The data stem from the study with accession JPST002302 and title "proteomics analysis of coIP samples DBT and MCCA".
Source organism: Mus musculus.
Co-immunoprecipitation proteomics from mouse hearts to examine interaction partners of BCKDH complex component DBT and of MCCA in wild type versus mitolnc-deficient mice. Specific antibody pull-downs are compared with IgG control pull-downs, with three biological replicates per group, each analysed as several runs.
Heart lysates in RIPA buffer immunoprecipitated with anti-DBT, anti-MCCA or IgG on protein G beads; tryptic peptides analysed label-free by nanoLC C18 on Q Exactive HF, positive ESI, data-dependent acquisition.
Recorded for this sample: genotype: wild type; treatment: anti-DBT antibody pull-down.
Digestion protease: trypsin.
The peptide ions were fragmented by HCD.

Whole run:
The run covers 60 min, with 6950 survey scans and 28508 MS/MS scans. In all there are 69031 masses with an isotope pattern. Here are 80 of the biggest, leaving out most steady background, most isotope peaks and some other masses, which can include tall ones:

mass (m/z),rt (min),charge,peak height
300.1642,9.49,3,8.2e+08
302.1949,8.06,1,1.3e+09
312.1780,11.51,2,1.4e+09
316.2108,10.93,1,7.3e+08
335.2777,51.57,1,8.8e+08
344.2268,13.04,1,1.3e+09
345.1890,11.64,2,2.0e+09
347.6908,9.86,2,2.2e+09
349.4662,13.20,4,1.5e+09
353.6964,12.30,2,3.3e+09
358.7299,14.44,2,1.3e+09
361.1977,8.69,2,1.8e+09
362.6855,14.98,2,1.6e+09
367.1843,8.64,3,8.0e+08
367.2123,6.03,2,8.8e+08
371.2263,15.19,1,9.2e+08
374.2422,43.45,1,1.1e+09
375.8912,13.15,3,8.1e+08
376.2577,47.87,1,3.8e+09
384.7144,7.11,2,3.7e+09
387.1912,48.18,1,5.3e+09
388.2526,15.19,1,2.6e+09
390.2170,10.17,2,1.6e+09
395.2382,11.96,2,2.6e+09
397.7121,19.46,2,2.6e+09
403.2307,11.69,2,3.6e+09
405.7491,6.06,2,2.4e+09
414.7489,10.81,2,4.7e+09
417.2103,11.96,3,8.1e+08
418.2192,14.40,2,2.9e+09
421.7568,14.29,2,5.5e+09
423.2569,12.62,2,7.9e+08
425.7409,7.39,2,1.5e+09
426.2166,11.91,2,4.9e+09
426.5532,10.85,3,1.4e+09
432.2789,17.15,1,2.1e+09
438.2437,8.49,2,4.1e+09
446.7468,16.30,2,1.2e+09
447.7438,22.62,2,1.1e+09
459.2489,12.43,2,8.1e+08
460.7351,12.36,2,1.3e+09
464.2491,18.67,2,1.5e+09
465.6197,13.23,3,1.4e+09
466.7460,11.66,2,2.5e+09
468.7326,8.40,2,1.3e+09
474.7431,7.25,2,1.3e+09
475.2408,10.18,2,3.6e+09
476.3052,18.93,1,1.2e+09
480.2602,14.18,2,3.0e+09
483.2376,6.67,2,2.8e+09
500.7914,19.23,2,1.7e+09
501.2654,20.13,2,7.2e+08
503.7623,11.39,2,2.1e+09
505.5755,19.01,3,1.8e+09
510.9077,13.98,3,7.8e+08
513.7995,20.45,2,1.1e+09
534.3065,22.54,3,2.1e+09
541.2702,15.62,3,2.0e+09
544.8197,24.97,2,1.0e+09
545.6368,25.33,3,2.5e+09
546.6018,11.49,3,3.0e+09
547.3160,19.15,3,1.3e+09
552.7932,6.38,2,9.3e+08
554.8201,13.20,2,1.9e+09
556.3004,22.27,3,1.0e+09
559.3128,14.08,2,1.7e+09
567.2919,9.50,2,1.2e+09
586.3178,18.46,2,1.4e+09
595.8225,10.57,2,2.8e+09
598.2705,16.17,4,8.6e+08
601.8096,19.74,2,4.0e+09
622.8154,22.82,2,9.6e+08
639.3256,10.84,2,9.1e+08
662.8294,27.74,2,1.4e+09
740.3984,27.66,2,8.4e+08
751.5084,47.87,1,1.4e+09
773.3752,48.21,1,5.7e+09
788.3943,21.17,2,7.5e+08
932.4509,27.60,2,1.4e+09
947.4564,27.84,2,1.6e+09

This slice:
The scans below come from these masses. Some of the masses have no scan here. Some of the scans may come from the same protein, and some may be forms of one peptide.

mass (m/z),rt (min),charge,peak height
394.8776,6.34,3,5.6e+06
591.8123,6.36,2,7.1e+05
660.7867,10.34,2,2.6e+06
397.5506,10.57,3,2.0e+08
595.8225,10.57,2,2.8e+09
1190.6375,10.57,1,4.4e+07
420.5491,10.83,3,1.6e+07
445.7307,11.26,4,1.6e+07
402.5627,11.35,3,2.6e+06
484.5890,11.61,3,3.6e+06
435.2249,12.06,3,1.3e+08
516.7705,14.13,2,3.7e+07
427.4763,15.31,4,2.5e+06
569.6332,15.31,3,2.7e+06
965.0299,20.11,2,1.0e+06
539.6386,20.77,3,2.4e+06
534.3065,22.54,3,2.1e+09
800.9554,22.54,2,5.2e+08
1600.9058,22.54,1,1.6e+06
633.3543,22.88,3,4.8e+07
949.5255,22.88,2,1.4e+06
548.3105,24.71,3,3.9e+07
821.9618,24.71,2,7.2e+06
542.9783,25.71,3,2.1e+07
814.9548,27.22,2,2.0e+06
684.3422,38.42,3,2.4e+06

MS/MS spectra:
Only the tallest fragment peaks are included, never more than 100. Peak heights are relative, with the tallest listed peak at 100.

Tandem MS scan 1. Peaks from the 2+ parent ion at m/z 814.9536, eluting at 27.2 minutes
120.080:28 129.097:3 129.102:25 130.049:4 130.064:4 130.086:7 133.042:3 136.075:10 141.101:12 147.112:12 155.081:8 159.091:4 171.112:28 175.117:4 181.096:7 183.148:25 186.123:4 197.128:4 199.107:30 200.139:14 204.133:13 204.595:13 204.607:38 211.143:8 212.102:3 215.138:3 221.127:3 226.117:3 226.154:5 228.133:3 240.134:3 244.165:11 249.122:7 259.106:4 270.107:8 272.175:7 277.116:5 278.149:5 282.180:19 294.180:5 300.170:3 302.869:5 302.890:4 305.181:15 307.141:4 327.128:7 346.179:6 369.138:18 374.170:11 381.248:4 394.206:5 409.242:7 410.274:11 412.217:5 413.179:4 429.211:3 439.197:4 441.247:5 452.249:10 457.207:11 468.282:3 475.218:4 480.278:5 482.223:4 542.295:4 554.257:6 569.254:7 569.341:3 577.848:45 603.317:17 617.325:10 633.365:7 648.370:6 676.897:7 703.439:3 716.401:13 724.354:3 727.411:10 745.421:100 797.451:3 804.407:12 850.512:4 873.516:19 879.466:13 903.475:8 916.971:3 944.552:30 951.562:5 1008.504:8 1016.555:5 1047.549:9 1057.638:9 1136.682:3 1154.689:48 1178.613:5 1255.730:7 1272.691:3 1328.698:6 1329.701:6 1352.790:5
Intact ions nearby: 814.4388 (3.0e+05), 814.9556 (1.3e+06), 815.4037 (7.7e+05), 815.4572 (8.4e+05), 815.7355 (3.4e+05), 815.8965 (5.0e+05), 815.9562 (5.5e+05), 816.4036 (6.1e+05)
Leading candidate: (+27.99)-TFPTPIAKPPVFTGK (good, 90%)
Annotation: 120.080 [F immonium], 129.102 [y1-H2O+], 130.049 [b1+], 130.086 [y1-NH3+], 147.112 [y1+], 171.112 [internal-PT-CO], 181.096 [internal-PT-H2O], 183.148 [internal-PI-CO], 186.123 [y2-H2O+], 197.128 [internal-PV], 199.107 [internal-PT], 200.139 [internal-AK], 204.133 [y2+], 211.143 [internal-PI], 226.154 [internal-KP], 249.122 [a2+], 259.106 [b2-H2O+], 277.116 [b2+], 282.180 [internal-PIA], 294.180 [internal-PPV], 305.181 [y3+], 346.179 [a3+], 374.170 [b3+], 409.242 [internal-PTPI], 410.274 [internal-PIAK], 441.247 [internal-PPVF], 452.249 [y4+], 457.207 [b4-H2O+], 475.218 [b4+], 480.278 [internal-PTPIA], 542.295 [internal-PPVFT], 554.257 [b5-H2O+], 569.341 [y11-NH3++], 577.848 [y11++], 648.370 [y6+], 676.897 [y13++], 727.411 [y7-H2O+], 745.421 [y7+], 873.516 [y8+], 944.552 [y9+], 1057.638 [y10+], 1136.682 [y11-H2O+], 1154.689 [y11+], 1255.730 [y12+], 1352.790 [y13+]

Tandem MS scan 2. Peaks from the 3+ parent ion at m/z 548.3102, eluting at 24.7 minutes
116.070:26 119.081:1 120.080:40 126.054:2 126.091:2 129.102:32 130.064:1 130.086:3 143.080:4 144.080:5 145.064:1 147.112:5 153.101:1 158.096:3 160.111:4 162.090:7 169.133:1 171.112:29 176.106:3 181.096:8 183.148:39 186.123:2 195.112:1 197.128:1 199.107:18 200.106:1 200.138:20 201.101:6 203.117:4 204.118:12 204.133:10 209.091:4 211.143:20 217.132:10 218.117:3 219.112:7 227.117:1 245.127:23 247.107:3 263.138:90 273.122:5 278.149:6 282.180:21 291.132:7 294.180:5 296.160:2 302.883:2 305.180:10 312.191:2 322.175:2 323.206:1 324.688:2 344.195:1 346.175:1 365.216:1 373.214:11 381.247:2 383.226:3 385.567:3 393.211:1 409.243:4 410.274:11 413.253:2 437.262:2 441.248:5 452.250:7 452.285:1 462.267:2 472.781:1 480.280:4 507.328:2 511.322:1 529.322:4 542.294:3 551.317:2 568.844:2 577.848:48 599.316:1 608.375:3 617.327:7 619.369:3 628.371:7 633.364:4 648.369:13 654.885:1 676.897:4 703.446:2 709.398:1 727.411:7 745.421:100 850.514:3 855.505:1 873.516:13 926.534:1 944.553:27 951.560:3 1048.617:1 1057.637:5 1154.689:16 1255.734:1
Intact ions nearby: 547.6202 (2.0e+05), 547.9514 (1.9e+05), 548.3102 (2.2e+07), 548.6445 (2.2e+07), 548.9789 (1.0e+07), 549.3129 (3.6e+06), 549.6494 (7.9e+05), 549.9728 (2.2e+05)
Relative to scan 1, this peptide measures about 14.02 Da heavier. The peaks in common include scan 1's y7+, y8+, y9+, y10+, y11+, y11++, y12+ and y13++. Moved by the same mass: that scan's b2+ to 291.132.
Leading candidate: (+42.01)-TFPTPIAKPPVFTGK (good, 85%)
Annotation: 116.070 [a1+], 120.080 [F immonium], 129.102 [y1-H2O+], 130.086 [y1-NH3+], 147.112 [y1+], 169.133 [internal-PV-CO], 171.112 [internal-PT-CO], 181.096 [internal-PT-H2O], 183.148 [internal-PI-CO], 186.123 [y2-H2O+], 195.112 [internal-PP], 197.128 [internal-PV], 199.107 [internal-PT], 200.138 [internal-AK], 204.133 [y2+], 211.143 [internal-PI], 217.132 [internal-FP-CO], 218.117 [y4-NH3++], 245.127 [internal-FP], 263.138 [a2+], 273.122 [b2-H2O+], 278.149 [internal-PTP-H2O], 282.180 [internal-PIA], 291.132 [b2+], 294.180 [internal-PPV], 296.160 [internal-PTP], 305.180 [y3+], 312.191 [internal-TPI], 323.206 [internal-KPP], 324.688 [y6++], 344.195 [internal-PVF], 346.175 [internal-FPT], 373.214 [y7++], 383.226 [internal-TPIA], 409.243 [internal-PTPI], 410.274 [internal-PIAK], 437.262 [y8++], 441.248 [internal-PPVF], 452.250 [y4+], 472.781 [y9++], 480.280 [internal-PTPIA], 507.328 [internal-PIAKP], 529.322 [y10++], 542.294 [internal-PPVFT], 551.317 [y5+], 568.844 [y11-H2O++], 577.848 [y11++], 599.316 [internal-PPVFTG], 608.375 [internal-PTPIAK], 619.369 [y12-H2O++], 628.371 [y12++], 648.369 [y6+], 676.897 [y13++], 727.411 [y7-H2O+], 745.421 [y7+], 855.505 [y8-H2O+], 873.516 [y8+], 926.534 [y9-H2O+], 944.553 [y9+], 1057.637 [y10+], 1154.689 [y11+], 1255.734 [y12+]

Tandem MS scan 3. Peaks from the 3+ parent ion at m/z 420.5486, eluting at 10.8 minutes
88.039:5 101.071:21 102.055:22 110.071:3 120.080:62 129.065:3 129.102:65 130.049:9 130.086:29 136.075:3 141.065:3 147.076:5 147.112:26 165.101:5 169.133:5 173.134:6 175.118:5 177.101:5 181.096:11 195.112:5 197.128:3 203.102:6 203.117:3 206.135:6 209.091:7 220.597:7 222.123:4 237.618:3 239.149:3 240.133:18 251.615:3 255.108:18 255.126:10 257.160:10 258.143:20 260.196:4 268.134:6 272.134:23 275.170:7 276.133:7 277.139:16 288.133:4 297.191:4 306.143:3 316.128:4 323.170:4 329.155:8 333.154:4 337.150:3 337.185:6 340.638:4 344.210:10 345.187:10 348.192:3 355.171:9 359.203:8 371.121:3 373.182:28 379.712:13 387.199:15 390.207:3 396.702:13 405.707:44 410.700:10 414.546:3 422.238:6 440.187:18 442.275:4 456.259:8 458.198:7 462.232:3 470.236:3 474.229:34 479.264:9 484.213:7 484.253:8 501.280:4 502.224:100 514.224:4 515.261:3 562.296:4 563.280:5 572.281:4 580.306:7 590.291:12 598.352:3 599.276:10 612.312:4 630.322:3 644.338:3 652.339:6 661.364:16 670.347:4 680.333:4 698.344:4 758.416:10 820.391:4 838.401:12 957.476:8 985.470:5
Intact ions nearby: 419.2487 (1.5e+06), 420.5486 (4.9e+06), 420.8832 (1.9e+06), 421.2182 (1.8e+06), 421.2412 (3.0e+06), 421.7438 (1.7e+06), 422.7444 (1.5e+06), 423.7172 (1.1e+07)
Leading candidate: DRTEPVT(-18.01)GFQK (speculative, 25%)
Annotation: 88.039 [a1+], 101.071 [Q immonium], 102.055 [E immonium], 120.080 [F immonium], 129.102 [y1-H2O+], 130.086 [y1-NH3+], 141.065 [internal-T(-18.01)G], 147.112 [y1+], 169.133 [internal-PV-CO], 197.128 [internal-PV], 240.133 [y4++], 251.615 [b4++], 255.108 [b2-NH3+], 257.160 [y2-H2O+], 258.143 [y2-NH3+], 272.134 [b2+], 275.170 [y2+], 276.133 [internal-FQ], 288.133 [internal-T(-18.01)GF], 333.154 [internal-GFQ], 337.185 [internal-PVT(-18.01)G], 345.187 [a3+], 355.171 [b3-H2O+], 373.182 [b3+], 379.712 [y7++], 387.199 [internal-RTE], 410.700 [b8-H2O++], 414.546 [precursor-H2O+++], 422.238 [y3+], 462.232 [y4-NH3+], 474.229 [a4+], 479.264 [y4+], 484.213 [b4-H2O+], 484.253 [internal-RTEP], 502.224 [b4+], 562.296 [y5+], 599.276 [b5+], 612.312 [internal-PVT(-18.01)GFQ], 630.322 [precursor++], 644.338 [y6-NH3+], 661.364 [y6+], 670.347 [a6+], 680.333 [b6-H2O+], 698.344 [b6+], 758.416 [y7+], 820.391 [b8-H2O+], 838.401 [b8+], 957.476 [a9+], 985.470 [b9+]

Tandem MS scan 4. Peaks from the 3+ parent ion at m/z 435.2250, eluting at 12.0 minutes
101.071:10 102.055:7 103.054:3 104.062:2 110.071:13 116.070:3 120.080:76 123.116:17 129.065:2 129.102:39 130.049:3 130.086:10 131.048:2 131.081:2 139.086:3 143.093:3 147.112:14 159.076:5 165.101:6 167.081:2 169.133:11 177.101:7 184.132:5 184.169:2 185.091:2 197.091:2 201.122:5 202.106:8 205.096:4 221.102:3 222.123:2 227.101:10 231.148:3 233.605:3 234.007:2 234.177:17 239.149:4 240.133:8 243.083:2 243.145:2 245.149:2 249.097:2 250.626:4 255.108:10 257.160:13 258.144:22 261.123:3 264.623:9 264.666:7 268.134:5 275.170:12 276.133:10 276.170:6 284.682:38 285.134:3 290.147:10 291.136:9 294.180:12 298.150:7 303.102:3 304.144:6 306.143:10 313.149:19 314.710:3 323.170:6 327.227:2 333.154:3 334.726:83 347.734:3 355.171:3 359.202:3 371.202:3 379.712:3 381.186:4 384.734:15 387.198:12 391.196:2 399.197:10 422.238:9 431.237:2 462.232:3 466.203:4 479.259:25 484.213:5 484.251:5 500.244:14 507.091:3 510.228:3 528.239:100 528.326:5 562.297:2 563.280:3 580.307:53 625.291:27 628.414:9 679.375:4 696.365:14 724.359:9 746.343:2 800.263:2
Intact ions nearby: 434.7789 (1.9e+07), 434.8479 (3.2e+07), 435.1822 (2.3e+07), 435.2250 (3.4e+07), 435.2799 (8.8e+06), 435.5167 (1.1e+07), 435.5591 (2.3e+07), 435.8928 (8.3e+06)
Leading candidate: (+26.02)-DRTEPVTGFQK (fair, 75%)
Annotation: 101.071 [Q immonium], 102.055 [E immonium], 120.080 [F immonium], 129.102 [y1-H2O+], 130.086 [y1-NH3+], 131.081 [internal-TG-CO], 147.112 [y1+], 159.076 [internal-TG], 177.101 [internal-GF-CO], 201.122 [internal-VT], 205.096 [internal-GF], 227.101 [internal-EP], 240.133 [y4++], 257.160 [y2-H2O+], 258.144 [y2-NH3+], 264.623 [b4++], 275.170 [y2+], 276.133 [internal-FQ], 298.150 [b2+], 304.144 [b5-H2O++], 306.143 [internal-TGF], 313.149 [b5++], 333.154 [internal-GFQ], 371.202 [a3+], 379.712 [y7-H2O++], 381.186 [b3-H2O+], 387.198 [internal-RTE], 399.197 [b3+], 422.238 [y3+], 462.232 [y4-NH3+], 479.259 [y4+], 484.251 [internal-RTEP], 500.244 [a4+], 510.228 [b4-H2O+], 528.239 [b4+], 562.297 [y5-H2O+], 563.280 [y5-NH3+], 580.307 [y5+], 625.291 [b5+], 679.375 [y6+], 696.365 [a6+], 724.359 [b6+]

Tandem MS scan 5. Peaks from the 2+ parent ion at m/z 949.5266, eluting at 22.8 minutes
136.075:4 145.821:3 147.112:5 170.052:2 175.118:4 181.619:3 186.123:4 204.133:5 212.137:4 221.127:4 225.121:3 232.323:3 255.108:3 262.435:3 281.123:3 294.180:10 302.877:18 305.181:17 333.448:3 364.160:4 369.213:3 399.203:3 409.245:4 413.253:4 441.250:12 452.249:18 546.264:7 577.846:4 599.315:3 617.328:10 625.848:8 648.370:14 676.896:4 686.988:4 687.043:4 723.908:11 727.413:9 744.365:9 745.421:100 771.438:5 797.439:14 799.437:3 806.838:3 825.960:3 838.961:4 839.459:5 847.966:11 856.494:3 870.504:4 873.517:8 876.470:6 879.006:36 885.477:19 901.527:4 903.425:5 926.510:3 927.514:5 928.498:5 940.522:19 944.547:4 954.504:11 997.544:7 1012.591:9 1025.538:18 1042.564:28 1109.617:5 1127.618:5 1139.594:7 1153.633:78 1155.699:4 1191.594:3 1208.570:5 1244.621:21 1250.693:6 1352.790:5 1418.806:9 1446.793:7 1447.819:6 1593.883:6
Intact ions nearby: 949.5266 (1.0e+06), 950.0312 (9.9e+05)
Compared with scan 2, this peptide measures about 255.13 Da heavier. Shared peaks include that scan's y3+, y4+, y6+, y7+, y8+, y9+, y11++ and y13++. Shifted by that mass: scan 2's b2+ to 546.264 (b4+ here).
Leading candidate: (+26.02)-DRTFPTPIAKPPVFTGK (tentative, 50%)
Annotation: 147.112 [y1+], 186.123 [y2-H2O+], 204.133 [y2+], 281.123 [b2-NH3+], 294.180 [internal-PPV], 305.181 [y3+], 399.203 [b3+], 409.245 [internal-PTPI], 441.250 [internal-PPVF], 452.249 [y4+], 546.264 [b4+], 577.846 [y11++], 599.315 [internal-PPVFTG], 617.328 [b11-NH3++], 625.848 [b11++], 648.370 [y6+], 676.896 [y13++], 723.908 [b13++], 727.413 [y7-H2O+], 744.365 [b6+], 745.421 [y7+], 797.439 [b14++], 838.961 [b15-H2O++], 839.459 [b15-NH3++], 847.966 [b15++], 856.494 [y8-NH3+], 870.504 [y16-NH3++], 873.517 [y8+], 876.470 [b16++], 879.006 [y16++], 926.510 [a8+], 927.514 [y9-NH3+], 940.522 [precursor-H2O++], 944.547 [y9+], 954.504 [b8+], 997.544 [a9+], 1025.538 [b9+], 1153.633 [b10+], 1250.693 [b11+], 1352.790 [y13+], 1418.806 [a13+], 1446.793 [b13+], 1593.883 [b14+]

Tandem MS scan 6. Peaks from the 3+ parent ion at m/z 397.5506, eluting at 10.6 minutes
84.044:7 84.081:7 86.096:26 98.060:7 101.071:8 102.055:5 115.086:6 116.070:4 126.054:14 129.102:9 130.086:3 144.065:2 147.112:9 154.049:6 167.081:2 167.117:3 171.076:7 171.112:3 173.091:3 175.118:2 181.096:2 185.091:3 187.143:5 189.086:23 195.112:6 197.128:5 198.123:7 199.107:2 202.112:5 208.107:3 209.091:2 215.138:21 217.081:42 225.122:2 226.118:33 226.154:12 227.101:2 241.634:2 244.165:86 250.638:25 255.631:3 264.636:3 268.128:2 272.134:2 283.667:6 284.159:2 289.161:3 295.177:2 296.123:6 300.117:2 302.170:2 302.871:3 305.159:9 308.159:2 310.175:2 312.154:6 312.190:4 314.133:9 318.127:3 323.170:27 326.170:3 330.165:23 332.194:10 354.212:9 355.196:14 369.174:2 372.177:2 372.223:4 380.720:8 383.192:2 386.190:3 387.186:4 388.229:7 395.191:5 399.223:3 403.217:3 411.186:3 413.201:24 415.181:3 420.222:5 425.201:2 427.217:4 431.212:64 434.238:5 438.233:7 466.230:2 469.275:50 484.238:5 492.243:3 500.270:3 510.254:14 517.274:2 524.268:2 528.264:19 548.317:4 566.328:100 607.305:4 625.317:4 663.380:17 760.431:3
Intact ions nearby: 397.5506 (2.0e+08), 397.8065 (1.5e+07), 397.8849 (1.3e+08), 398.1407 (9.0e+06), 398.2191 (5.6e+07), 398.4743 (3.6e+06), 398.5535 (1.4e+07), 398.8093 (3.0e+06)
Leading candidate: SEITPPPPQPK (firm, 99%)
Annotation: 84.044 [E-H2O immonium], 84.081 [K-NH3 immonium], 86.096 [L/I immonium], 101.071 [Q immonium], 102.055 [E immonium], 129.102 [y1-H2O+], 130.086 [y1-NH3+], 147.112 [y1+], 167.117 [internal-PP-CO], 171.112 [internal-TP-CO], 181.096 [internal-TP-H2O], 187.143 [internal-IT-CO], 189.086 [a2+], 195.112 [internal-PP], 197.128 [internal-IT-H2O], 198.123 [internal-PQ-CO], 199.107 [internal-TP], 215.138 [internal-IT], 217.081 [b2+], 226.118 [internal-PQ], 226.154 [y2-H2O+], 244.165 [y2+], 283.667 [y5++], 302.170 [a3+], 312.154 [b3-H2O+], 312.190 [internal-ITP], 323.170 [internal-PPQ], 330.165 [b3+], 332.194 [y6++], 354.212 [y3-H2O+], 355.196 [y3-NH3+], 372.223 [y3+], 380.720 [y7++], 403.217 [a4+], 413.201 [b4-H2O+], 420.222 [internal-PPPQ], 431.212 [b4+], 469.275 [y4+], 500.270 [a5+], 510.254 [b5-H2O+], 517.274 [internal-PPPPQ], 528.264 [b5+], 566.328 [y5+], 607.305 [b6-H2O+], 625.317 [b6+], 663.380 [y6+], 760.431 [y7+]

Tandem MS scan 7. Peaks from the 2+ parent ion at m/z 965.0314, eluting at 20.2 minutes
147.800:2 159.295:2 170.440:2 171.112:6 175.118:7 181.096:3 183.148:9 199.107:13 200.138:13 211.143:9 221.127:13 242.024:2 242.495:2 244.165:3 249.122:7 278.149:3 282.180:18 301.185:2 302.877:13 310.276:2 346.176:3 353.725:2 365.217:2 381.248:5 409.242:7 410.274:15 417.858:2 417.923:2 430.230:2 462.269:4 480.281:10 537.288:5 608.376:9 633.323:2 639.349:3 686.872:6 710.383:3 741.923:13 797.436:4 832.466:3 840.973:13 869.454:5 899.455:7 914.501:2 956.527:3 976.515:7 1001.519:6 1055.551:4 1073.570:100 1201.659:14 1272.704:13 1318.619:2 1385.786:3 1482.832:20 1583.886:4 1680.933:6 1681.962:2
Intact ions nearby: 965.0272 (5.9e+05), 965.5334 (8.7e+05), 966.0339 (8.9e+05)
Leading candidate: TFPTPIAKPPVFTGK(+57.02)DR (fair, 70%)
Annotation: 171.112 [internal-PT-CO], 175.118 [y1+], 181.096 [internal-PT-H2O], 183.148 [internal-PI-CO], 199.107 [internal-PT], 200.138 [internal-AK], 211.143 [internal-PI], 221.127 [a2+], 249.122 [b2+], 282.180 [internal-PIA], 346.176 [b3+], 409.242 [internal-PTPI], 410.274 [internal-PIAK], 480.281 [internal-PTPIA], 537.288 [y9++], 608.376 [internal-PTPIAK], 633.323 [y5+], 639.349 [b6-H2O+], 710.383 [b7-H2O+], 741.923 [y13++], 832.466 [y15-NH3++], 840.973 [y15++], 869.454 [b16-NH3++], 914.501 [y16++], 976.515 [y8+], 1055.551 [y9-H2O+], 1073.570 [y9+], 1201.659 [y10+], 1272.704 [y11+], 1385.786 [y12+], 1482.832 [y13+], 1583.886 [y14+], 1680.933 [y15+]

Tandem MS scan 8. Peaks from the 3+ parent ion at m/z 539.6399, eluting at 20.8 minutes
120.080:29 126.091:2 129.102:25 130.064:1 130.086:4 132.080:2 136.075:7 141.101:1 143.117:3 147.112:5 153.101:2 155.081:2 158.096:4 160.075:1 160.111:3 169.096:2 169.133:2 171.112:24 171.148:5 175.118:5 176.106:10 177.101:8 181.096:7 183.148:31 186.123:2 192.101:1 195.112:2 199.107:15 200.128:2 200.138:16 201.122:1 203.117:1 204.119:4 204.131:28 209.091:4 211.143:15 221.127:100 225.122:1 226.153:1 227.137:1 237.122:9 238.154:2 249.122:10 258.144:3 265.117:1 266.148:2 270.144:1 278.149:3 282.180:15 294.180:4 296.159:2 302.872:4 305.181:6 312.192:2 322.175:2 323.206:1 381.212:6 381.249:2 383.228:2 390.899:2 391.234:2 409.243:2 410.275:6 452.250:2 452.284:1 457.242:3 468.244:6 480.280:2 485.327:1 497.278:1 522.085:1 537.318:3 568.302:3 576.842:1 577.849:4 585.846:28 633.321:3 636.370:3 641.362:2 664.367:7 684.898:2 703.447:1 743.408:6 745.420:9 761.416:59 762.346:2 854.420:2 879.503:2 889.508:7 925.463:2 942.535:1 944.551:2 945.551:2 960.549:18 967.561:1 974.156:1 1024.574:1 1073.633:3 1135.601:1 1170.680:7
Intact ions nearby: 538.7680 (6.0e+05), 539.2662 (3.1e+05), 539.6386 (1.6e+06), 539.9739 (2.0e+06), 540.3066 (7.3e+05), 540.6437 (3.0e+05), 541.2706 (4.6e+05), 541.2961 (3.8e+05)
Relative to scan 1, this peptide measures about 11.99 Da lighter. Recurring here: that scan's y1+, y2+, y3+ and y4+.
Leading candidate: TFPTPIAKPP(+15.99)VFTGK (fair, 65%)
Annotation: 120.080 [F immonium], 129.102 [y1-H2O+], 130.086 [y1-NH3+], 147.112 [y1+], 171.112 [internal-PT-CO], 181.096 [internal-PT-H2O], 183.148 [internal-PI-CO], 186.123 [y2-H2O+], 199.107 [internal-PT], 200.138 [internal-AK], 204.131 [y2+], 211.143 [internal-PI], 221.127 [a2+], 226.153 [internal-KP], 249.122 [b2+], 278.149 [internal-PTP-H2O], 282.180 [internal-PIA], 294.180 [internal-TPI-H2O], 296.159 [internal-PTP], 305.181 [y3+], 312.192 [internal-TPI], 381.212 [y7++], 383.228 [internal-TPIA], 409.243 [internal-PTPI], 410.275 [internal-PIAK], 452.250 [y4+], 457.242 [internal-PP(+15.99)VF], 480.280 [internal-PTPIA], 537.318 [y10++], 576.842 [y11-H2O++], 585.846 [y11++], 636.370 [y12++], 664.367 [y6+], 684.898 [y13++], 743.408 [y7-H2O+], 761.416 [y7+], 889.508 [y8+], 942.535 [y9-H2O+], 960.549 [y9+], 1073.633 [y10+], 1170.680 [y11+]

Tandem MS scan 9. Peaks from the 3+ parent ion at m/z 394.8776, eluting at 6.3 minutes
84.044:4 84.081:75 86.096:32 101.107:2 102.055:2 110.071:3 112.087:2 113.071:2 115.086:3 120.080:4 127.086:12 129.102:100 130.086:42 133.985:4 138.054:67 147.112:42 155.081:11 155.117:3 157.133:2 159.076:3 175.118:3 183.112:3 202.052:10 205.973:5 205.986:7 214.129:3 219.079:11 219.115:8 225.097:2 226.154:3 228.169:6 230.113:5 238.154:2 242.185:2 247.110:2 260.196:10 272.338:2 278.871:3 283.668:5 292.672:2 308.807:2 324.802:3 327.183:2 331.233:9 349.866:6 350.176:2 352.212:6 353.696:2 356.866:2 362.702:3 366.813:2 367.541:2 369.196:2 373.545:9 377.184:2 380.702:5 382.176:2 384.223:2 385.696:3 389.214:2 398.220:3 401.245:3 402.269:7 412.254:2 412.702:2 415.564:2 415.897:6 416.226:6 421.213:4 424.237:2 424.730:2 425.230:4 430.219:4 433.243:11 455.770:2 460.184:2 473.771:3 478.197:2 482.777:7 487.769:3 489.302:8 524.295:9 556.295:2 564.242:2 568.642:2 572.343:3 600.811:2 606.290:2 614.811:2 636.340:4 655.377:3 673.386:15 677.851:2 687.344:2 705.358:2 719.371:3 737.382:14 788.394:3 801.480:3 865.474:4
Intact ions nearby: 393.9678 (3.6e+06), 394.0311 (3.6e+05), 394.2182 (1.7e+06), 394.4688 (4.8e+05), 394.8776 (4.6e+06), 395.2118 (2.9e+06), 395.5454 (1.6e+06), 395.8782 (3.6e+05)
Leading candidate: AM(+15.99)VKTM(+15.99)SAALK (firm, 99%)
Annotation: 84.081 [K-NH3 immonium], 86.096 [L/I immonium], 101.107 [K immonium], 129.102 [y1-H2O+], 130.086 [y1-NH3+], 147.112 [y1+], 155.081 [b2-CH4SO+], 219.079 [b2+], 230.113 [internal-SAA], 242.185 [y2-H2O+], 260.196 [y2+], 331.233 [y3+], 369.196 [y7++], 373.545 [precursor-CH4SO+++], 377.184 [internal-KTM(+15.99)], 382.176 [b7-H2O++], 401.245 [y8-CH4SO++], 402.269 [y4+], 424.237 [y8-H2O++], 424.730 [y8-NH3++], 433.243 [y8++], 473.771 [y9-H2O++], 482.777 [y9++], 489.302 [y5+], 524.295 [y10-CH4SO++], 556.295 [y10++], 636.340 [y6+], 673.386 [y7-CH4SO+], 719.371 [y7-H2O+], 737.382 [y7+], 788.394 [b8-CH4SO+], 801.480 [y8-CH4SO+], 865.474 [y8+]

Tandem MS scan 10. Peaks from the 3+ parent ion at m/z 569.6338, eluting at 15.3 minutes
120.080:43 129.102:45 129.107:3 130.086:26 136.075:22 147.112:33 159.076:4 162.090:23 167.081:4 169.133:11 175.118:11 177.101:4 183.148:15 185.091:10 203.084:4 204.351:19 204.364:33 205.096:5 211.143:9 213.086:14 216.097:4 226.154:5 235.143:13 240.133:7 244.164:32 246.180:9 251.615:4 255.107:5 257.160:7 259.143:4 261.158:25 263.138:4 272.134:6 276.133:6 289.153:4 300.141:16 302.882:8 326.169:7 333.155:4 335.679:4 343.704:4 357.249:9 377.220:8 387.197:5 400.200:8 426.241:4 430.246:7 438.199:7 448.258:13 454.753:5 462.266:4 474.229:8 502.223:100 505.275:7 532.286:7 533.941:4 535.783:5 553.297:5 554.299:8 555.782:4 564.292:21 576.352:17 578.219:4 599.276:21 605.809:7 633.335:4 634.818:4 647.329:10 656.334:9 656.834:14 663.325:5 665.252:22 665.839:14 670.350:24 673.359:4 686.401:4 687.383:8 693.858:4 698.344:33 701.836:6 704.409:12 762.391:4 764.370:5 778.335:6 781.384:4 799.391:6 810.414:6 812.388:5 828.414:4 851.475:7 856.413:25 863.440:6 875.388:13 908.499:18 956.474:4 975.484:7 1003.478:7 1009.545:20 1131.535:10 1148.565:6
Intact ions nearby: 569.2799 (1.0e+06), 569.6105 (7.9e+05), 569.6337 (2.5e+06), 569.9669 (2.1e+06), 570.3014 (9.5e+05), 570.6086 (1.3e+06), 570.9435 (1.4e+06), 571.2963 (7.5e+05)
Leading candidate: DRTEPVTGFQKAMVK (firm, 99%)
Annotation: 120.080 [F immonium], 129.102 [y1-H2O+], 130.086 [y1-NH3+], 147.112 [y1+], 159.076 [internal-TG], 177.101 [internal-GF-CO], 203.084 [internal-AM], 205.096 [internal-GF], 246.180 [y2+], 251.615 [b4++], 255.107 [b2-NH3+], 257.160 [internal-QK], 272.134 [b2+], 276.133 [internal-FQ], 300.141 [b5++], 326.169 [internal-EPV], 333.155 [internal-GFQ], 377.220 [y3+], 387.197 [internal-RTE], 400.200 [b7++], 426.241 [y7++], 430.246 [y4-H2O+], 448.258 [y4+], 454.753 [y8++], 474.229 [a4+], 502.223 [b4+], 505.275 [y9++], 576.352 [y5+], 599.276 [b5+], 656.834 [b12-H2O++], 665.839 [b12++], 670.350 [a6+], 687.383 [y6-NH3+], 698.344 [b6+], 704.409 [y6+], 781.384 [b7-H2O+], 799.391 [b7+], 828.414 [a8+], 851.475 [y7+], 856.413 [b8+], 908.499 [y8+], 975.484 [a9+], 1003.478 [b9+], 1009.545 [y9+], 1131.535 [b10+]

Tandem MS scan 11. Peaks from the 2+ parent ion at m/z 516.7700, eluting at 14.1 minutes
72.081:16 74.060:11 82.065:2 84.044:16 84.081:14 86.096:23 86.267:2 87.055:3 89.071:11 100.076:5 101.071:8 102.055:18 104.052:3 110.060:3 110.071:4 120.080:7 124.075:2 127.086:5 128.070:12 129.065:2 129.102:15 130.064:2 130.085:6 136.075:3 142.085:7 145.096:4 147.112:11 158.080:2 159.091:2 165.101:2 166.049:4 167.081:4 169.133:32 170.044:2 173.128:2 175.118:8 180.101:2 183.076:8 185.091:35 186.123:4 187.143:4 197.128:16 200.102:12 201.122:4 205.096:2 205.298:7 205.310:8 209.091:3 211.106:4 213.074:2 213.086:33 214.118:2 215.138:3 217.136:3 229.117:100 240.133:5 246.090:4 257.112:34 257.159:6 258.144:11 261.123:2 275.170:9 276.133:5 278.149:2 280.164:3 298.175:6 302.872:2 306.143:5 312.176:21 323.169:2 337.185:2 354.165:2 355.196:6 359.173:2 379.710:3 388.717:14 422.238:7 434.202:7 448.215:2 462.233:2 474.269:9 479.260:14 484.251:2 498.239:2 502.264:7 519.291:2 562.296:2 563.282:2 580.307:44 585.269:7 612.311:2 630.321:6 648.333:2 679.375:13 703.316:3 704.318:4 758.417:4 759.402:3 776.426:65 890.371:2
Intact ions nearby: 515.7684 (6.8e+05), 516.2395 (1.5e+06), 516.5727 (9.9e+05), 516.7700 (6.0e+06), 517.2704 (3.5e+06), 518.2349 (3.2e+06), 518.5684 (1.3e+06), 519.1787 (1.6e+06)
Leading candidate: (+26.02)-TEPVTGFQK (good, 85%)
Annotation: 72.081 [V immonium], 74.060 [T immonium], 84.044 [E-H2O immonium], 84.081 [K-NH3 immonium], 100.076 [a1+], 101.071 [Q immonium], 102.055 [E immonium], 120.080 [F immonium], 128.070 [b1+], 129.102 [y1-H2O+], 130.085 [y1-NH3+], 147.112 [y1+], 169.133 [internal-PV-CO], 173.128 [internal-VT-CO], 197.128 [internal-PV], 201.122 [internal-VT], 205.096 [internal-GF], 229.117 [a2+], 240.133 [y4++], 257.112 [b2+], 257.159 [y2-H2O+], 258.144 [y2-NH3+], 275.170 [y2+], 276.133 [internal-FQ], 280.164 [internal-PVT-H2O], 298.175 [internal-PVT], 306.143 [internal-TGF], 354.165 [b3+], 355.196 [internal-PVTG], 379.710 [y7-H2O++], 388.717 [y7++], 422.238 [y3+], 434.202 [internal-TGFQ], 462.233 [y4-NH3+], 479.260 [y4+], 502.264 [internal-PVTGF], 562.296 [y5-H2O+], 563.282 [y5-NH3+], 580.307 [y5+], 630.321 [internal-PVTGFQ], 679.375 [y6+], 758.417 [y7-H2O+], 759.402 [y7-NH3+], 776.426 [y7+]

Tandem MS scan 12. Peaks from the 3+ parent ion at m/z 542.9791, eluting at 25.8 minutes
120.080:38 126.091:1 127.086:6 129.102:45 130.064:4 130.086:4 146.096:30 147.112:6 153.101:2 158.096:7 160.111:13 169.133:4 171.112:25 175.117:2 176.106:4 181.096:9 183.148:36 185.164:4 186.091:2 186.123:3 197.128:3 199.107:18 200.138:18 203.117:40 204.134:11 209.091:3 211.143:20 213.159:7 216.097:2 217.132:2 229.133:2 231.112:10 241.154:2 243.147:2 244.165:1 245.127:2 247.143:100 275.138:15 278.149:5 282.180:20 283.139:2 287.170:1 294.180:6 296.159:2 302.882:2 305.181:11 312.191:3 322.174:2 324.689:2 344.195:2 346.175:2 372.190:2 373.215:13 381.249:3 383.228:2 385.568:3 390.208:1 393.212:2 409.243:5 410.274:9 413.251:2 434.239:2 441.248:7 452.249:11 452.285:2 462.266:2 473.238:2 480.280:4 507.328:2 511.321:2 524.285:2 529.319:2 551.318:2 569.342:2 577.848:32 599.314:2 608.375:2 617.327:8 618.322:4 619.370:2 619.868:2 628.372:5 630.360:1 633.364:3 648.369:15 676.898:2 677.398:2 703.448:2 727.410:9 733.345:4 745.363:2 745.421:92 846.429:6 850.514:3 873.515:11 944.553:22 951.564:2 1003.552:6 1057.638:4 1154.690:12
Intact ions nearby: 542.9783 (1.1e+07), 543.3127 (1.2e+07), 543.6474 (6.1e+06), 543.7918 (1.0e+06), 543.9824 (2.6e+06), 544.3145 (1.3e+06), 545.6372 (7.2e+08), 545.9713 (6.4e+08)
Against scan 1, this peptide measures about 1.98 Da lighter. Shared peaks include that scan's y6+, y7+, y8+, y9+, y10+, y11+, y11++ and y13++. Moved by the same mass: that scan's b2+ to 275.138, b3+ to 372.190, b4+ to 473.238.
Leading candidate: (+26.02)-TFPTPIAKPPVFTGK (fair, 80%)
Annotation: 120.080 [F immonium], 129.102 [y1-H2O+], 130.086 [y1-NH3+], 147.112 [y1+], 169.133 [internal-PV-CO], 171.112 [internal-PT-CO], 181.096 [internal-PT-H2O], 183.148 [internal-PI-CO], 186.123 [y2-H2O+], 197.128 [internal-PV], 199.107 [internal-PT], 200.138 [internal-AK], 204.134 [y2+], 211.143 [internal-PI], 217.132 [internal-FP-CO], 245.127 [internal-FP], 247.143 [a2+], 275.138 [b2+], 278.149 [internal-PTP-H2O], 282.180 [internal-PIA], 287.170 [y3-H2O+], 294.180 [internal-PPV], 296.159 [internal-PTP], 305.181 [y3+], 312.191 [internal-TPI], 324.689 [y6++], 344.195 [a3+], 346.175 [internal-FPT], 372.190 [b3+], 373.215 [y7++], 383.228 [internal-TPIA], 409.243 [internal-PTPI], 410.274 [internal-PIAK], 434.239 [y4-H2O+], 441.248 [internal-PPVF], 452.249 [y4+], 473.238 [b4+], 480.280 [internal-PTPIA], 507.328 [internal-PIAKP], 529.319 [y10++], 551.318 [y5+], 577.848 [y11++], 599.314 [internal-PPVFTG], 608.375 [internal-PTPIAK], 619.370 [y12-H2O++], 619.868 [y12-H2O++ isotope], 628.372 [y12++], 630.360 [y6-H2O+], 648.369 [y6+], 676.898 [y13++], 677.398 [y13++ isotope], 727.410 [y7-H2O+], 745.421 [y7+], 873.515 [y8+], 944.553 [y9+], 1057.638 [y10+], 1154.690 [y11+]

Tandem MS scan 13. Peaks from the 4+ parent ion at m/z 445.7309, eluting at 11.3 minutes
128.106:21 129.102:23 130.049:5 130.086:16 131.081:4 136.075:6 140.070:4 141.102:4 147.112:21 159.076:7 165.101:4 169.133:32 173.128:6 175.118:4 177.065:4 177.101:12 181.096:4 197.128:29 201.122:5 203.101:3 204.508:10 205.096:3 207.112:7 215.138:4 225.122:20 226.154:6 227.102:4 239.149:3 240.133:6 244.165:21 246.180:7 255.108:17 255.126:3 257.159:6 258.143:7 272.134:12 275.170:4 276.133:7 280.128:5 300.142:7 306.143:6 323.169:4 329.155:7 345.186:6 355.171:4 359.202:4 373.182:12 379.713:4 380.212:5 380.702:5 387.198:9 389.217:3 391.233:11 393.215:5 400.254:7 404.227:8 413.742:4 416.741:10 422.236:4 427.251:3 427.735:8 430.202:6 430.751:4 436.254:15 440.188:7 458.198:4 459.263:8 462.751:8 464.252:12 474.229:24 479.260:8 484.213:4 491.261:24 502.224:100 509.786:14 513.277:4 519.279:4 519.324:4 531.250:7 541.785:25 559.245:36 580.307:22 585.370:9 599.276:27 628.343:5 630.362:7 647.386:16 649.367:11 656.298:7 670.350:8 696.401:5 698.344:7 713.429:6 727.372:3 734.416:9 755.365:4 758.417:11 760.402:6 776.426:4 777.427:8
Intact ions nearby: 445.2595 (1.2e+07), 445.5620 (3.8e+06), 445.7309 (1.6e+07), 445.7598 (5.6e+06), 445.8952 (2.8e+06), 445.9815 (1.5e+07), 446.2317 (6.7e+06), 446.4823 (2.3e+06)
Against scan 10, this peptide measures about 73.01 Da heavier. The peaks in common include scan 10's b2+, b4+, b5+, b5++, b6+, y1+ and y2+. Moved by the same mass, divided by the ion's charge: scan 10's y5+ to 649.367, y6+ to 777.427, y7++ to 462.751, y8++ to 491.261, y9++ to 541.785.
Leading candidate: DRTEPVTGFQK(+57.02)AM(+15.99)VK (good, 90%)
Annotation: 129.102 [y1-H2O+], 130.086 [y1-NH3+], 147.112 [y1+], 240.133 [internal-VTG-H2O], 246.180 [y2+], 255.108 [b2-NH3+], 258.143 [internal-VTG], 272.134 [b2+], 300.142 [b5++], 306.143 [internal-TGF], 345.186 [a3+], 355.171 [b3-H2O+], 373.182 [b3+], 380.702 [y6-NH3++], 387.198 [internal-RTE], 389.217 [y6++], 393.215 [y3+], 400.254 [y4-CH4SO+], 430.751 [y7-CH4SO++], 459.263 [y8-CH4SO++], 462.751 [y7++], 464.252 [y4+], 474.229 [a4+], 484.213 [b4-H2O+], 491.261 [y8++], 502.224 [b4+], 509.786 [y9-CH4SO++], 541.785 [y9++], 585.370 [y5-CH4SO+], 599.276 [b5+], 649.367 [y5+], 670.350 [a6+], 698.344 [b6+], 713.429 [y6-CH4SO+], 760.402 [y6-NH3+], 777.427 [y6+]

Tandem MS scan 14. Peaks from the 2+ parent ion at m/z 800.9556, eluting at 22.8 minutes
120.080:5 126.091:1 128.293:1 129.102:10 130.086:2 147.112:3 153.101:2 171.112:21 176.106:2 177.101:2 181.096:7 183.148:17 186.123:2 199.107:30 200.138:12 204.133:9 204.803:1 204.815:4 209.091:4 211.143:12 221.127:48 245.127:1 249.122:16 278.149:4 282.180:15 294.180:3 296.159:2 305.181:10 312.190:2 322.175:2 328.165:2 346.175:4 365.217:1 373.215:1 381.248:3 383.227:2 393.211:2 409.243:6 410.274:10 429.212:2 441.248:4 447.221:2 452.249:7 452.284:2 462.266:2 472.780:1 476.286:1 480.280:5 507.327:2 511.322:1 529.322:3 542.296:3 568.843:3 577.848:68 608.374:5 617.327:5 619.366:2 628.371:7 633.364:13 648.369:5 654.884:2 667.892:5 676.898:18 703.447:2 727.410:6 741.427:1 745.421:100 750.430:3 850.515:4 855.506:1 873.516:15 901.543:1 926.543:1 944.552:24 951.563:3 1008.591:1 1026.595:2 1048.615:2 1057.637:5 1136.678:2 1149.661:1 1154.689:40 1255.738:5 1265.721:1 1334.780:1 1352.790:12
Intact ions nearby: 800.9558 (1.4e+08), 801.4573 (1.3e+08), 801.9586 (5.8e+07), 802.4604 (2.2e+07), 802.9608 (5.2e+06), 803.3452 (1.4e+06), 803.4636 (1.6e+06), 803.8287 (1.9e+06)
Against scan 1, this peptide measures about 28.00 Da lighter. The peaks in common include scan 1's y8+, y9+, y10+, y11+, y11++, y12+, y13+ and y13++. Shifted by that mass: that scan's b2+ to 249.122, b3+ to 346.175, b4+ to 447.221.
Leading candidate: TFPTPIAKPPVFTGK (firm, 99%)
Annotation: 120.080 [F immonium], 129.102 [y1-H2O+], 130.086 [y1-NH3+], 147.112 [y1+], 171.112 [internal-PT-CO], 181.096 [internal-PT-H2O], 183.148 [internal-PI-CO], 186.123 [y2-H2O+], 199.107 [internal-PT], 200.138 [internal-AK], 204.133 [y2+], 211.143 [internal-PI], 221.127 [a2+], 245.127 [internal-FP], 249.122 [b2+], 278.149 [internal-PTP-H2O], 282.180 [internal-PIA], 294.180 [internal-PPV], 296.159 [internal-PTP], 305.181 [y3+], 312.190 [internal-TPI], 328.165 [b3-H2O+], 346.175 [b3+], 373.215 [y7++], 383.227 [internal-TPIA], 409.243 [internal-PTPI], 410.274 [internal-PIAK], 429.212 [b4-H2O+], 441.248 [internal-PPVF], 447.221 [b4+], 452.249 [y4+], 472.780 [y9++], 480.280 [internal-PTPIA], 507.327 [internal-PIAKP], 529.322 [y10++], 542.296 [internal-PPVFT], 568.843 [y11-H2O++], 577.848 [y11++], 608.374 [internal-PTPIAK], 619.366 [y12-H2O++], 628.371 [y12++], 648.369 [y6+], 667.892 [y13-H2O++], 676.898 [y13++], 727.410 [y7-H2O+], 741.427 [y14-H2O++], 745.421 [y7+], 750.430 [y14++], 855.506 [y8-H2O+], 873.516 [y8+], 926.543 [y9-H2O+], 944.552 [y9+], 1057.637 [y10+], 1136.678 [y11-H2O+], 1149.661 [b11+], 1154.689 [y11+], 1255.738 [y12+], 1334.780 [y13-H2O+], 1352.790 [y13+]

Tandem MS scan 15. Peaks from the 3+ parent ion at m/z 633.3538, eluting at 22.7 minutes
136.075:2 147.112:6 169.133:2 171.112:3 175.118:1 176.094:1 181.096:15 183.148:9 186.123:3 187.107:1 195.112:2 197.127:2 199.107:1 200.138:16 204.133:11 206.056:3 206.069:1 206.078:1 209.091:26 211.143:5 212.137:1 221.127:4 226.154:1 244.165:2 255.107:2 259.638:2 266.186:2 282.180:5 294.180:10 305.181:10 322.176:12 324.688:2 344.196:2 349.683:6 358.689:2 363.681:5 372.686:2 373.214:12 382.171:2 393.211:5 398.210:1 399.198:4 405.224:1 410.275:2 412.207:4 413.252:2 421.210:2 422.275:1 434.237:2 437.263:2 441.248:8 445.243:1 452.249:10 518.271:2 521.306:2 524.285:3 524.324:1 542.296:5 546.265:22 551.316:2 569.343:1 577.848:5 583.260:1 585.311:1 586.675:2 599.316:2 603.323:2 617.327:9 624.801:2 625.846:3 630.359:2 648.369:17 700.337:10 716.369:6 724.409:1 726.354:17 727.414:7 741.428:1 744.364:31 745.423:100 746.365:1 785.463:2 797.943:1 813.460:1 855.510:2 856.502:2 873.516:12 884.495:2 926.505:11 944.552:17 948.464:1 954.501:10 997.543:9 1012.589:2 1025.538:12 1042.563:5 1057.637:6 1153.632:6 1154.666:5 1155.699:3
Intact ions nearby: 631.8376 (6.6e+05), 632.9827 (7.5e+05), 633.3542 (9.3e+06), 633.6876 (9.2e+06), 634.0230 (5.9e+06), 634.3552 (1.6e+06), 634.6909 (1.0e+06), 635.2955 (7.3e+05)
Against scan 14, the neutral mass is about 297.14 Da heavier. The peaks in common include that scan's y4+, y6+, y7+, y7++, y8+, y9+, y10+ and y11++. Shifted by that mass: that scan's b2+ to 546.265 (b4+ here), b4+ to 744.364 (b6+ here).
Leading candidate: (+26.02)-DRTFPTPIAKPPVFTGK (fair, 75%)
Annotation: 147.112 [y1+], 169.133 [internal-PV-CO], 171.112 [internal-PT-CO], 181.096 [internal-PT-H2O], 183.148 [internal-PI-CO], 186.123 [y2-H2O+], 187.107 [y2-NH3+], 195.112 [internal-PP], 197.127 [internal-PV], 199.107 [internal-PT], 200.138 [internal-AK], 204.133 [y2+], 211.143 [internal-PI], 226.154 [internal-KP], 282.180 [internal-PIA], 294.180 [internal-PPV], 305.181 [y3+], 324.688 [y6++], 344.196 [internal-PVF], 363.681 [b6-H2O++], 372.686 [b6++], 373.214 [y7++], 382.171 [b3-NH3+], 399.198 [b3+], 405.224 [internal-RTF], 410.275 [internal-PIAK], 412.207 [b7-H2O++], 421.210 [b7++], 422.275 [internal-KPPV], 434.237 [y4-H2O+], 437.263 [y8++], 441.248 [internal-PPVF], 445.243 [internal-PVFT], 452.249 [y4+], 518.271 [a4+], 542.296 [internal-PPVFT], 546.265 [b4+], 551.316 [y5+], 577.848 [y11++], 599.316 [internal-PPVFTG], 617.327 [b11-NH3++], 625.846 [b11++], 630.359 [y6-H2O+], 648.369 [y6+], 716.369 [a6+], 726.354 [b6-H2O+], 727.414 [y7-H2O+], 741.428 [y14-H2O++], 744.364 [b6+], 745.423 [y7+], 855.510 [y8-H2O+], 873.516 [y8+], 926.505 [a8+], 944.552 [y9+], 954.501 [b8+], 997.543 [a9+], 1025.538 [b9+], 1057.637 [y10+], 1153.632 [b10+]

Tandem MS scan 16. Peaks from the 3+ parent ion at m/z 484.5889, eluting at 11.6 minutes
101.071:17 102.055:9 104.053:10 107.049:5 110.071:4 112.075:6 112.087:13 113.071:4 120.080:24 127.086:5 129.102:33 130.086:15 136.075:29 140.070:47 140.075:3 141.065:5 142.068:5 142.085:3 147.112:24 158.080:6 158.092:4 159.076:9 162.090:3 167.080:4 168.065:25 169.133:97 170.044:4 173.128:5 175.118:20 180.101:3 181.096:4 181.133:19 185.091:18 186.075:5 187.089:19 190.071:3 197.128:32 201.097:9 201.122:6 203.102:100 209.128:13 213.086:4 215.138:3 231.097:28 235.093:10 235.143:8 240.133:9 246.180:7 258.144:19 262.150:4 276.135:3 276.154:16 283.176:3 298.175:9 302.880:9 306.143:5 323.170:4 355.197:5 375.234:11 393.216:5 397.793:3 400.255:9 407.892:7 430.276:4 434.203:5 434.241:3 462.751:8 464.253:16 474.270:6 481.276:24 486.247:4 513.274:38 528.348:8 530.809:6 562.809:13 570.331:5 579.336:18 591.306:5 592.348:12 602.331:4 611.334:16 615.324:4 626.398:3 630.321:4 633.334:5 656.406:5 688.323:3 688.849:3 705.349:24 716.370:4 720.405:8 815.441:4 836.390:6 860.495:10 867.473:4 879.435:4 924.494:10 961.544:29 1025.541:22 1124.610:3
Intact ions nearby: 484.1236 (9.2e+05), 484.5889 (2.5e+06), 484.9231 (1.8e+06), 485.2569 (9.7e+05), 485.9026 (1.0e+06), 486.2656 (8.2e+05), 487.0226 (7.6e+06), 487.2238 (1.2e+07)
Relative to scan 13, the neutral mass is about 328.15 Da lighter. Recurring here: scan 13's y1+, y2+, y3+ and y4+.
Leading candidate: TEPVTGFQKAM(+15.99)VK (firm, 99%)
Annotation: 101.071 [Q immonium], 102.055 [E immonium], 104.053 [M immonium], 120.080 [F immonium], 129.102 [y1-H2O+], 130.086 [y1-NH3+], 147.112 [y1+], 203.102 [a2+], 213.086 [b2-H2O+], 231.097 [b2+], 240.133 [internal-VTG-H2O], 246.180 [y2+], 258.144 [internal-VTG], 298.175 [internal-PVT], 306.143 [internal-TGF], 355.197 [internal-PVTG], 393.216 [y3+], 400.255 [y4-CH4SO+], 407.892 [y11+++], 434.203 [internal-TGFQ], 434.241 [y7++], 462.751 [y8++], 464.253 [y4+], 481.276 [y9-CH4SO++], 486.247 [b9-NH3++], 513.274 [y9++], 528.348 [y5-CH4SO+], 530.809 [y10-CH4SO++], 562.809 [y10++], 579.336 [y11-CH4SO++], 592.348 [y5+], 602.331 [y11-H2O++], 611.334 [y11++], 630.321 [internal-PVTGFQ], 656.406 [y6-CH4SO+], 720.405 [y6+], 860.495 [y8-CH4SO+], 867.473 [y7+], 924.494 [y8+], 961.544 [y9-CH4SO+], 1025.541 [y9+], 1124.610 [y10+]

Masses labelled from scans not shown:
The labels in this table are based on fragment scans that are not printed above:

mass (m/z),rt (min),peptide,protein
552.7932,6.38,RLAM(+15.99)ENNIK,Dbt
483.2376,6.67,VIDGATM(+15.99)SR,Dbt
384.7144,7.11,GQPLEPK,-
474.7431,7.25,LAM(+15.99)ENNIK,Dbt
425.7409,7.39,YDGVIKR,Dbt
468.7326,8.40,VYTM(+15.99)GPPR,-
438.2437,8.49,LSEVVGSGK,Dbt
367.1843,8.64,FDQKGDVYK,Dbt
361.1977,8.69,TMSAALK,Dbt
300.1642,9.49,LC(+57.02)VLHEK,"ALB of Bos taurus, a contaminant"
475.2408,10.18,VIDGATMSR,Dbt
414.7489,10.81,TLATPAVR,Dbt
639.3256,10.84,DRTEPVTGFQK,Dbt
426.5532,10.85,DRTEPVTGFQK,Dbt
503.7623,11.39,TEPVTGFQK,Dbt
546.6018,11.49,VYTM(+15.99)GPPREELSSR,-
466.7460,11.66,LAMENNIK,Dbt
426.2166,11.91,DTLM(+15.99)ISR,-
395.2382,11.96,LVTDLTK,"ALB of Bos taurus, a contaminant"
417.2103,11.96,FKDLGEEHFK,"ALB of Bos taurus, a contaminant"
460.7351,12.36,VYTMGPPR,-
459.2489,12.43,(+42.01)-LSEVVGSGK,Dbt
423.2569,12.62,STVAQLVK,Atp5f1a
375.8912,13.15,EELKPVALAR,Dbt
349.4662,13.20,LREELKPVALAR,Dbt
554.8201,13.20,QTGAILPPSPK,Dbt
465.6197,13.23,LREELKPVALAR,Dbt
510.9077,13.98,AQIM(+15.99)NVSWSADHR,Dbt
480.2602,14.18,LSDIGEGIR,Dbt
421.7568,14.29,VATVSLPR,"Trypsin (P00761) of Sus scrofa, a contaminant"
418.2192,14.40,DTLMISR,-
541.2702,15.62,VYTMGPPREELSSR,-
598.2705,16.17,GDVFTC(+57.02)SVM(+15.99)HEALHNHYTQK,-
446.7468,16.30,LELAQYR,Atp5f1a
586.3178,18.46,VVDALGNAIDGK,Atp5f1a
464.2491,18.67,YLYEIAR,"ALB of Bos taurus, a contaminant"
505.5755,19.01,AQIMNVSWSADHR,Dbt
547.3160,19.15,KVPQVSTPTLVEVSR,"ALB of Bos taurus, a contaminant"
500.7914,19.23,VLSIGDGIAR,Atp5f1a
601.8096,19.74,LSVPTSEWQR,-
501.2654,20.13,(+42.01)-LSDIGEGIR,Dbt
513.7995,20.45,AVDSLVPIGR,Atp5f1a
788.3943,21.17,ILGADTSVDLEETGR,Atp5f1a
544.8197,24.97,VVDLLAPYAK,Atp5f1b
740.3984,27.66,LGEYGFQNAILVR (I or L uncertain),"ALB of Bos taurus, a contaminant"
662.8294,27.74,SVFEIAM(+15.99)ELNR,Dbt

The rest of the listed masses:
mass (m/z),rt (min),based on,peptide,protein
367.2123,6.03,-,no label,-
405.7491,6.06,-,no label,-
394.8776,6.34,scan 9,AM(+15.99)VKTM(+15.99)SAALK,Dbt
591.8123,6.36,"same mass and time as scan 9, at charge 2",AM(+15.99)VKTM(+15.99)SAALK,Dbt
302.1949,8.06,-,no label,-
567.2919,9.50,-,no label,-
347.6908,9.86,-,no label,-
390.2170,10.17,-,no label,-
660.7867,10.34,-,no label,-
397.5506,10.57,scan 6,SEITPPPPQPK,Dbt
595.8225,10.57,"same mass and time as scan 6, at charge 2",SEITPPPPQPK,Dbt
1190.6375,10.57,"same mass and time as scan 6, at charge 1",SEITPPPPQPK,Dbt
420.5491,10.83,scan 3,DRTEPVT(-18.01)GFQK (only a guess),"Dbt, if the peptide is right"
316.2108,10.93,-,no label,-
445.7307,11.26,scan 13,DRTEPVTGFQK(+57.02)AM(+15.99)VK,Dbt
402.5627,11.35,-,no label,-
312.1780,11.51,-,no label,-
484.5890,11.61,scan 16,TEPVTGFQKAM(+15.99)VK,Dbt
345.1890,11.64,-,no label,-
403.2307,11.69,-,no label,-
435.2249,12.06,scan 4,(+26.02)-DRTEPVTGFQK (uncertain),"Dbt, if the peptide is right"
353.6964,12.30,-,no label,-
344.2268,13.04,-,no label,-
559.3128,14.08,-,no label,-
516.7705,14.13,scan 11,(+26.02)-TEPVTGFQK,Dbt
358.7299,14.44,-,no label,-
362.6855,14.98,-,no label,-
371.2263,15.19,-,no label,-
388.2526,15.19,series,"likely a PEG-type polymer or detergent, in a series 44.026 Da apart in neutral mass",-
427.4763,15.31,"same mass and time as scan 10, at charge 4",DRTEPVTGFQKAMVK,Dbt
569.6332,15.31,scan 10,DRTEPVTGFQKAMVK,Dbt
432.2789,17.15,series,"likely a PEG-type polymer or detergent, in a series 44.026 Da apart in neutral mass",-
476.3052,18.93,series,"likely a PEG-type polymer or detergent, in a series 44.026 Da apart in neutral mass",-
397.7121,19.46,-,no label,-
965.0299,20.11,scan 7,TFPTPIAKPPVFTGK(+57.02)DR (uncertain),"Dbt, if the peptide is right"
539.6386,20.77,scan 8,TFPTPIAKPP(+15.99)VFTGK (uncertain),"Dbt, if the peptide is right"
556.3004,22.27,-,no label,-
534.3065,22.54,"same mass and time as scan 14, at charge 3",TFPTPIAKPPVFTGK,Dbt
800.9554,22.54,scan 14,TFPTPIAKPPVFTGK,Dbt
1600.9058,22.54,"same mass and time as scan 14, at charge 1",TFPTPIAKPPVFTGK,Dbt
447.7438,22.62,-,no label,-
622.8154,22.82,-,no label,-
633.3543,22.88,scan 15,(+26.02)-DRTFPTPIAKPPVFTGK (uncertain),"Dbt, if the peptide is right"
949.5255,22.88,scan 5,(+26.02)-DRTFPTPIAKPPVFTGK (uncertain),"Dbt, if the peptide is right"
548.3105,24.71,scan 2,(+42.01)-TFPTPIAKPPVFTGK,Dbt
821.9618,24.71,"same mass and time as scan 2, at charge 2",(+42.01)-TFPTPIAKPPVFTGK,Dbt
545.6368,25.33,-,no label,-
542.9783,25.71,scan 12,(+26.02)-TFPTPIAKPPVFTGK (uncertain),"Dbt, if the peptide is right"
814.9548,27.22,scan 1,(+27.99)-TFPTPIAKPPVFTGK,Dbt
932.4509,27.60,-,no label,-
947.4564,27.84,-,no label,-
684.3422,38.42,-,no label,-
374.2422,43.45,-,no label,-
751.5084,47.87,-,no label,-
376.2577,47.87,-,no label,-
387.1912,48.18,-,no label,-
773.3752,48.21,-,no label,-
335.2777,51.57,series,"likely a PEG-type polymer or detergent, in a series 44.026 Da apart in neutral mass",-

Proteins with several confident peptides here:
- Scans 1, 2, 6, 9, 10, 11, 13, 14 and 16: 6 peptides of Lipoamide acyltransferase component of branched-chain alpha-keto acid dehydrogenase complex, mitochondrial (Dbt, P53395). These scans cover residues 223-233 and 236-272 of its 482 residues. Scans 3, 4, 5, 7, 8, 12 and 15 may belong here too.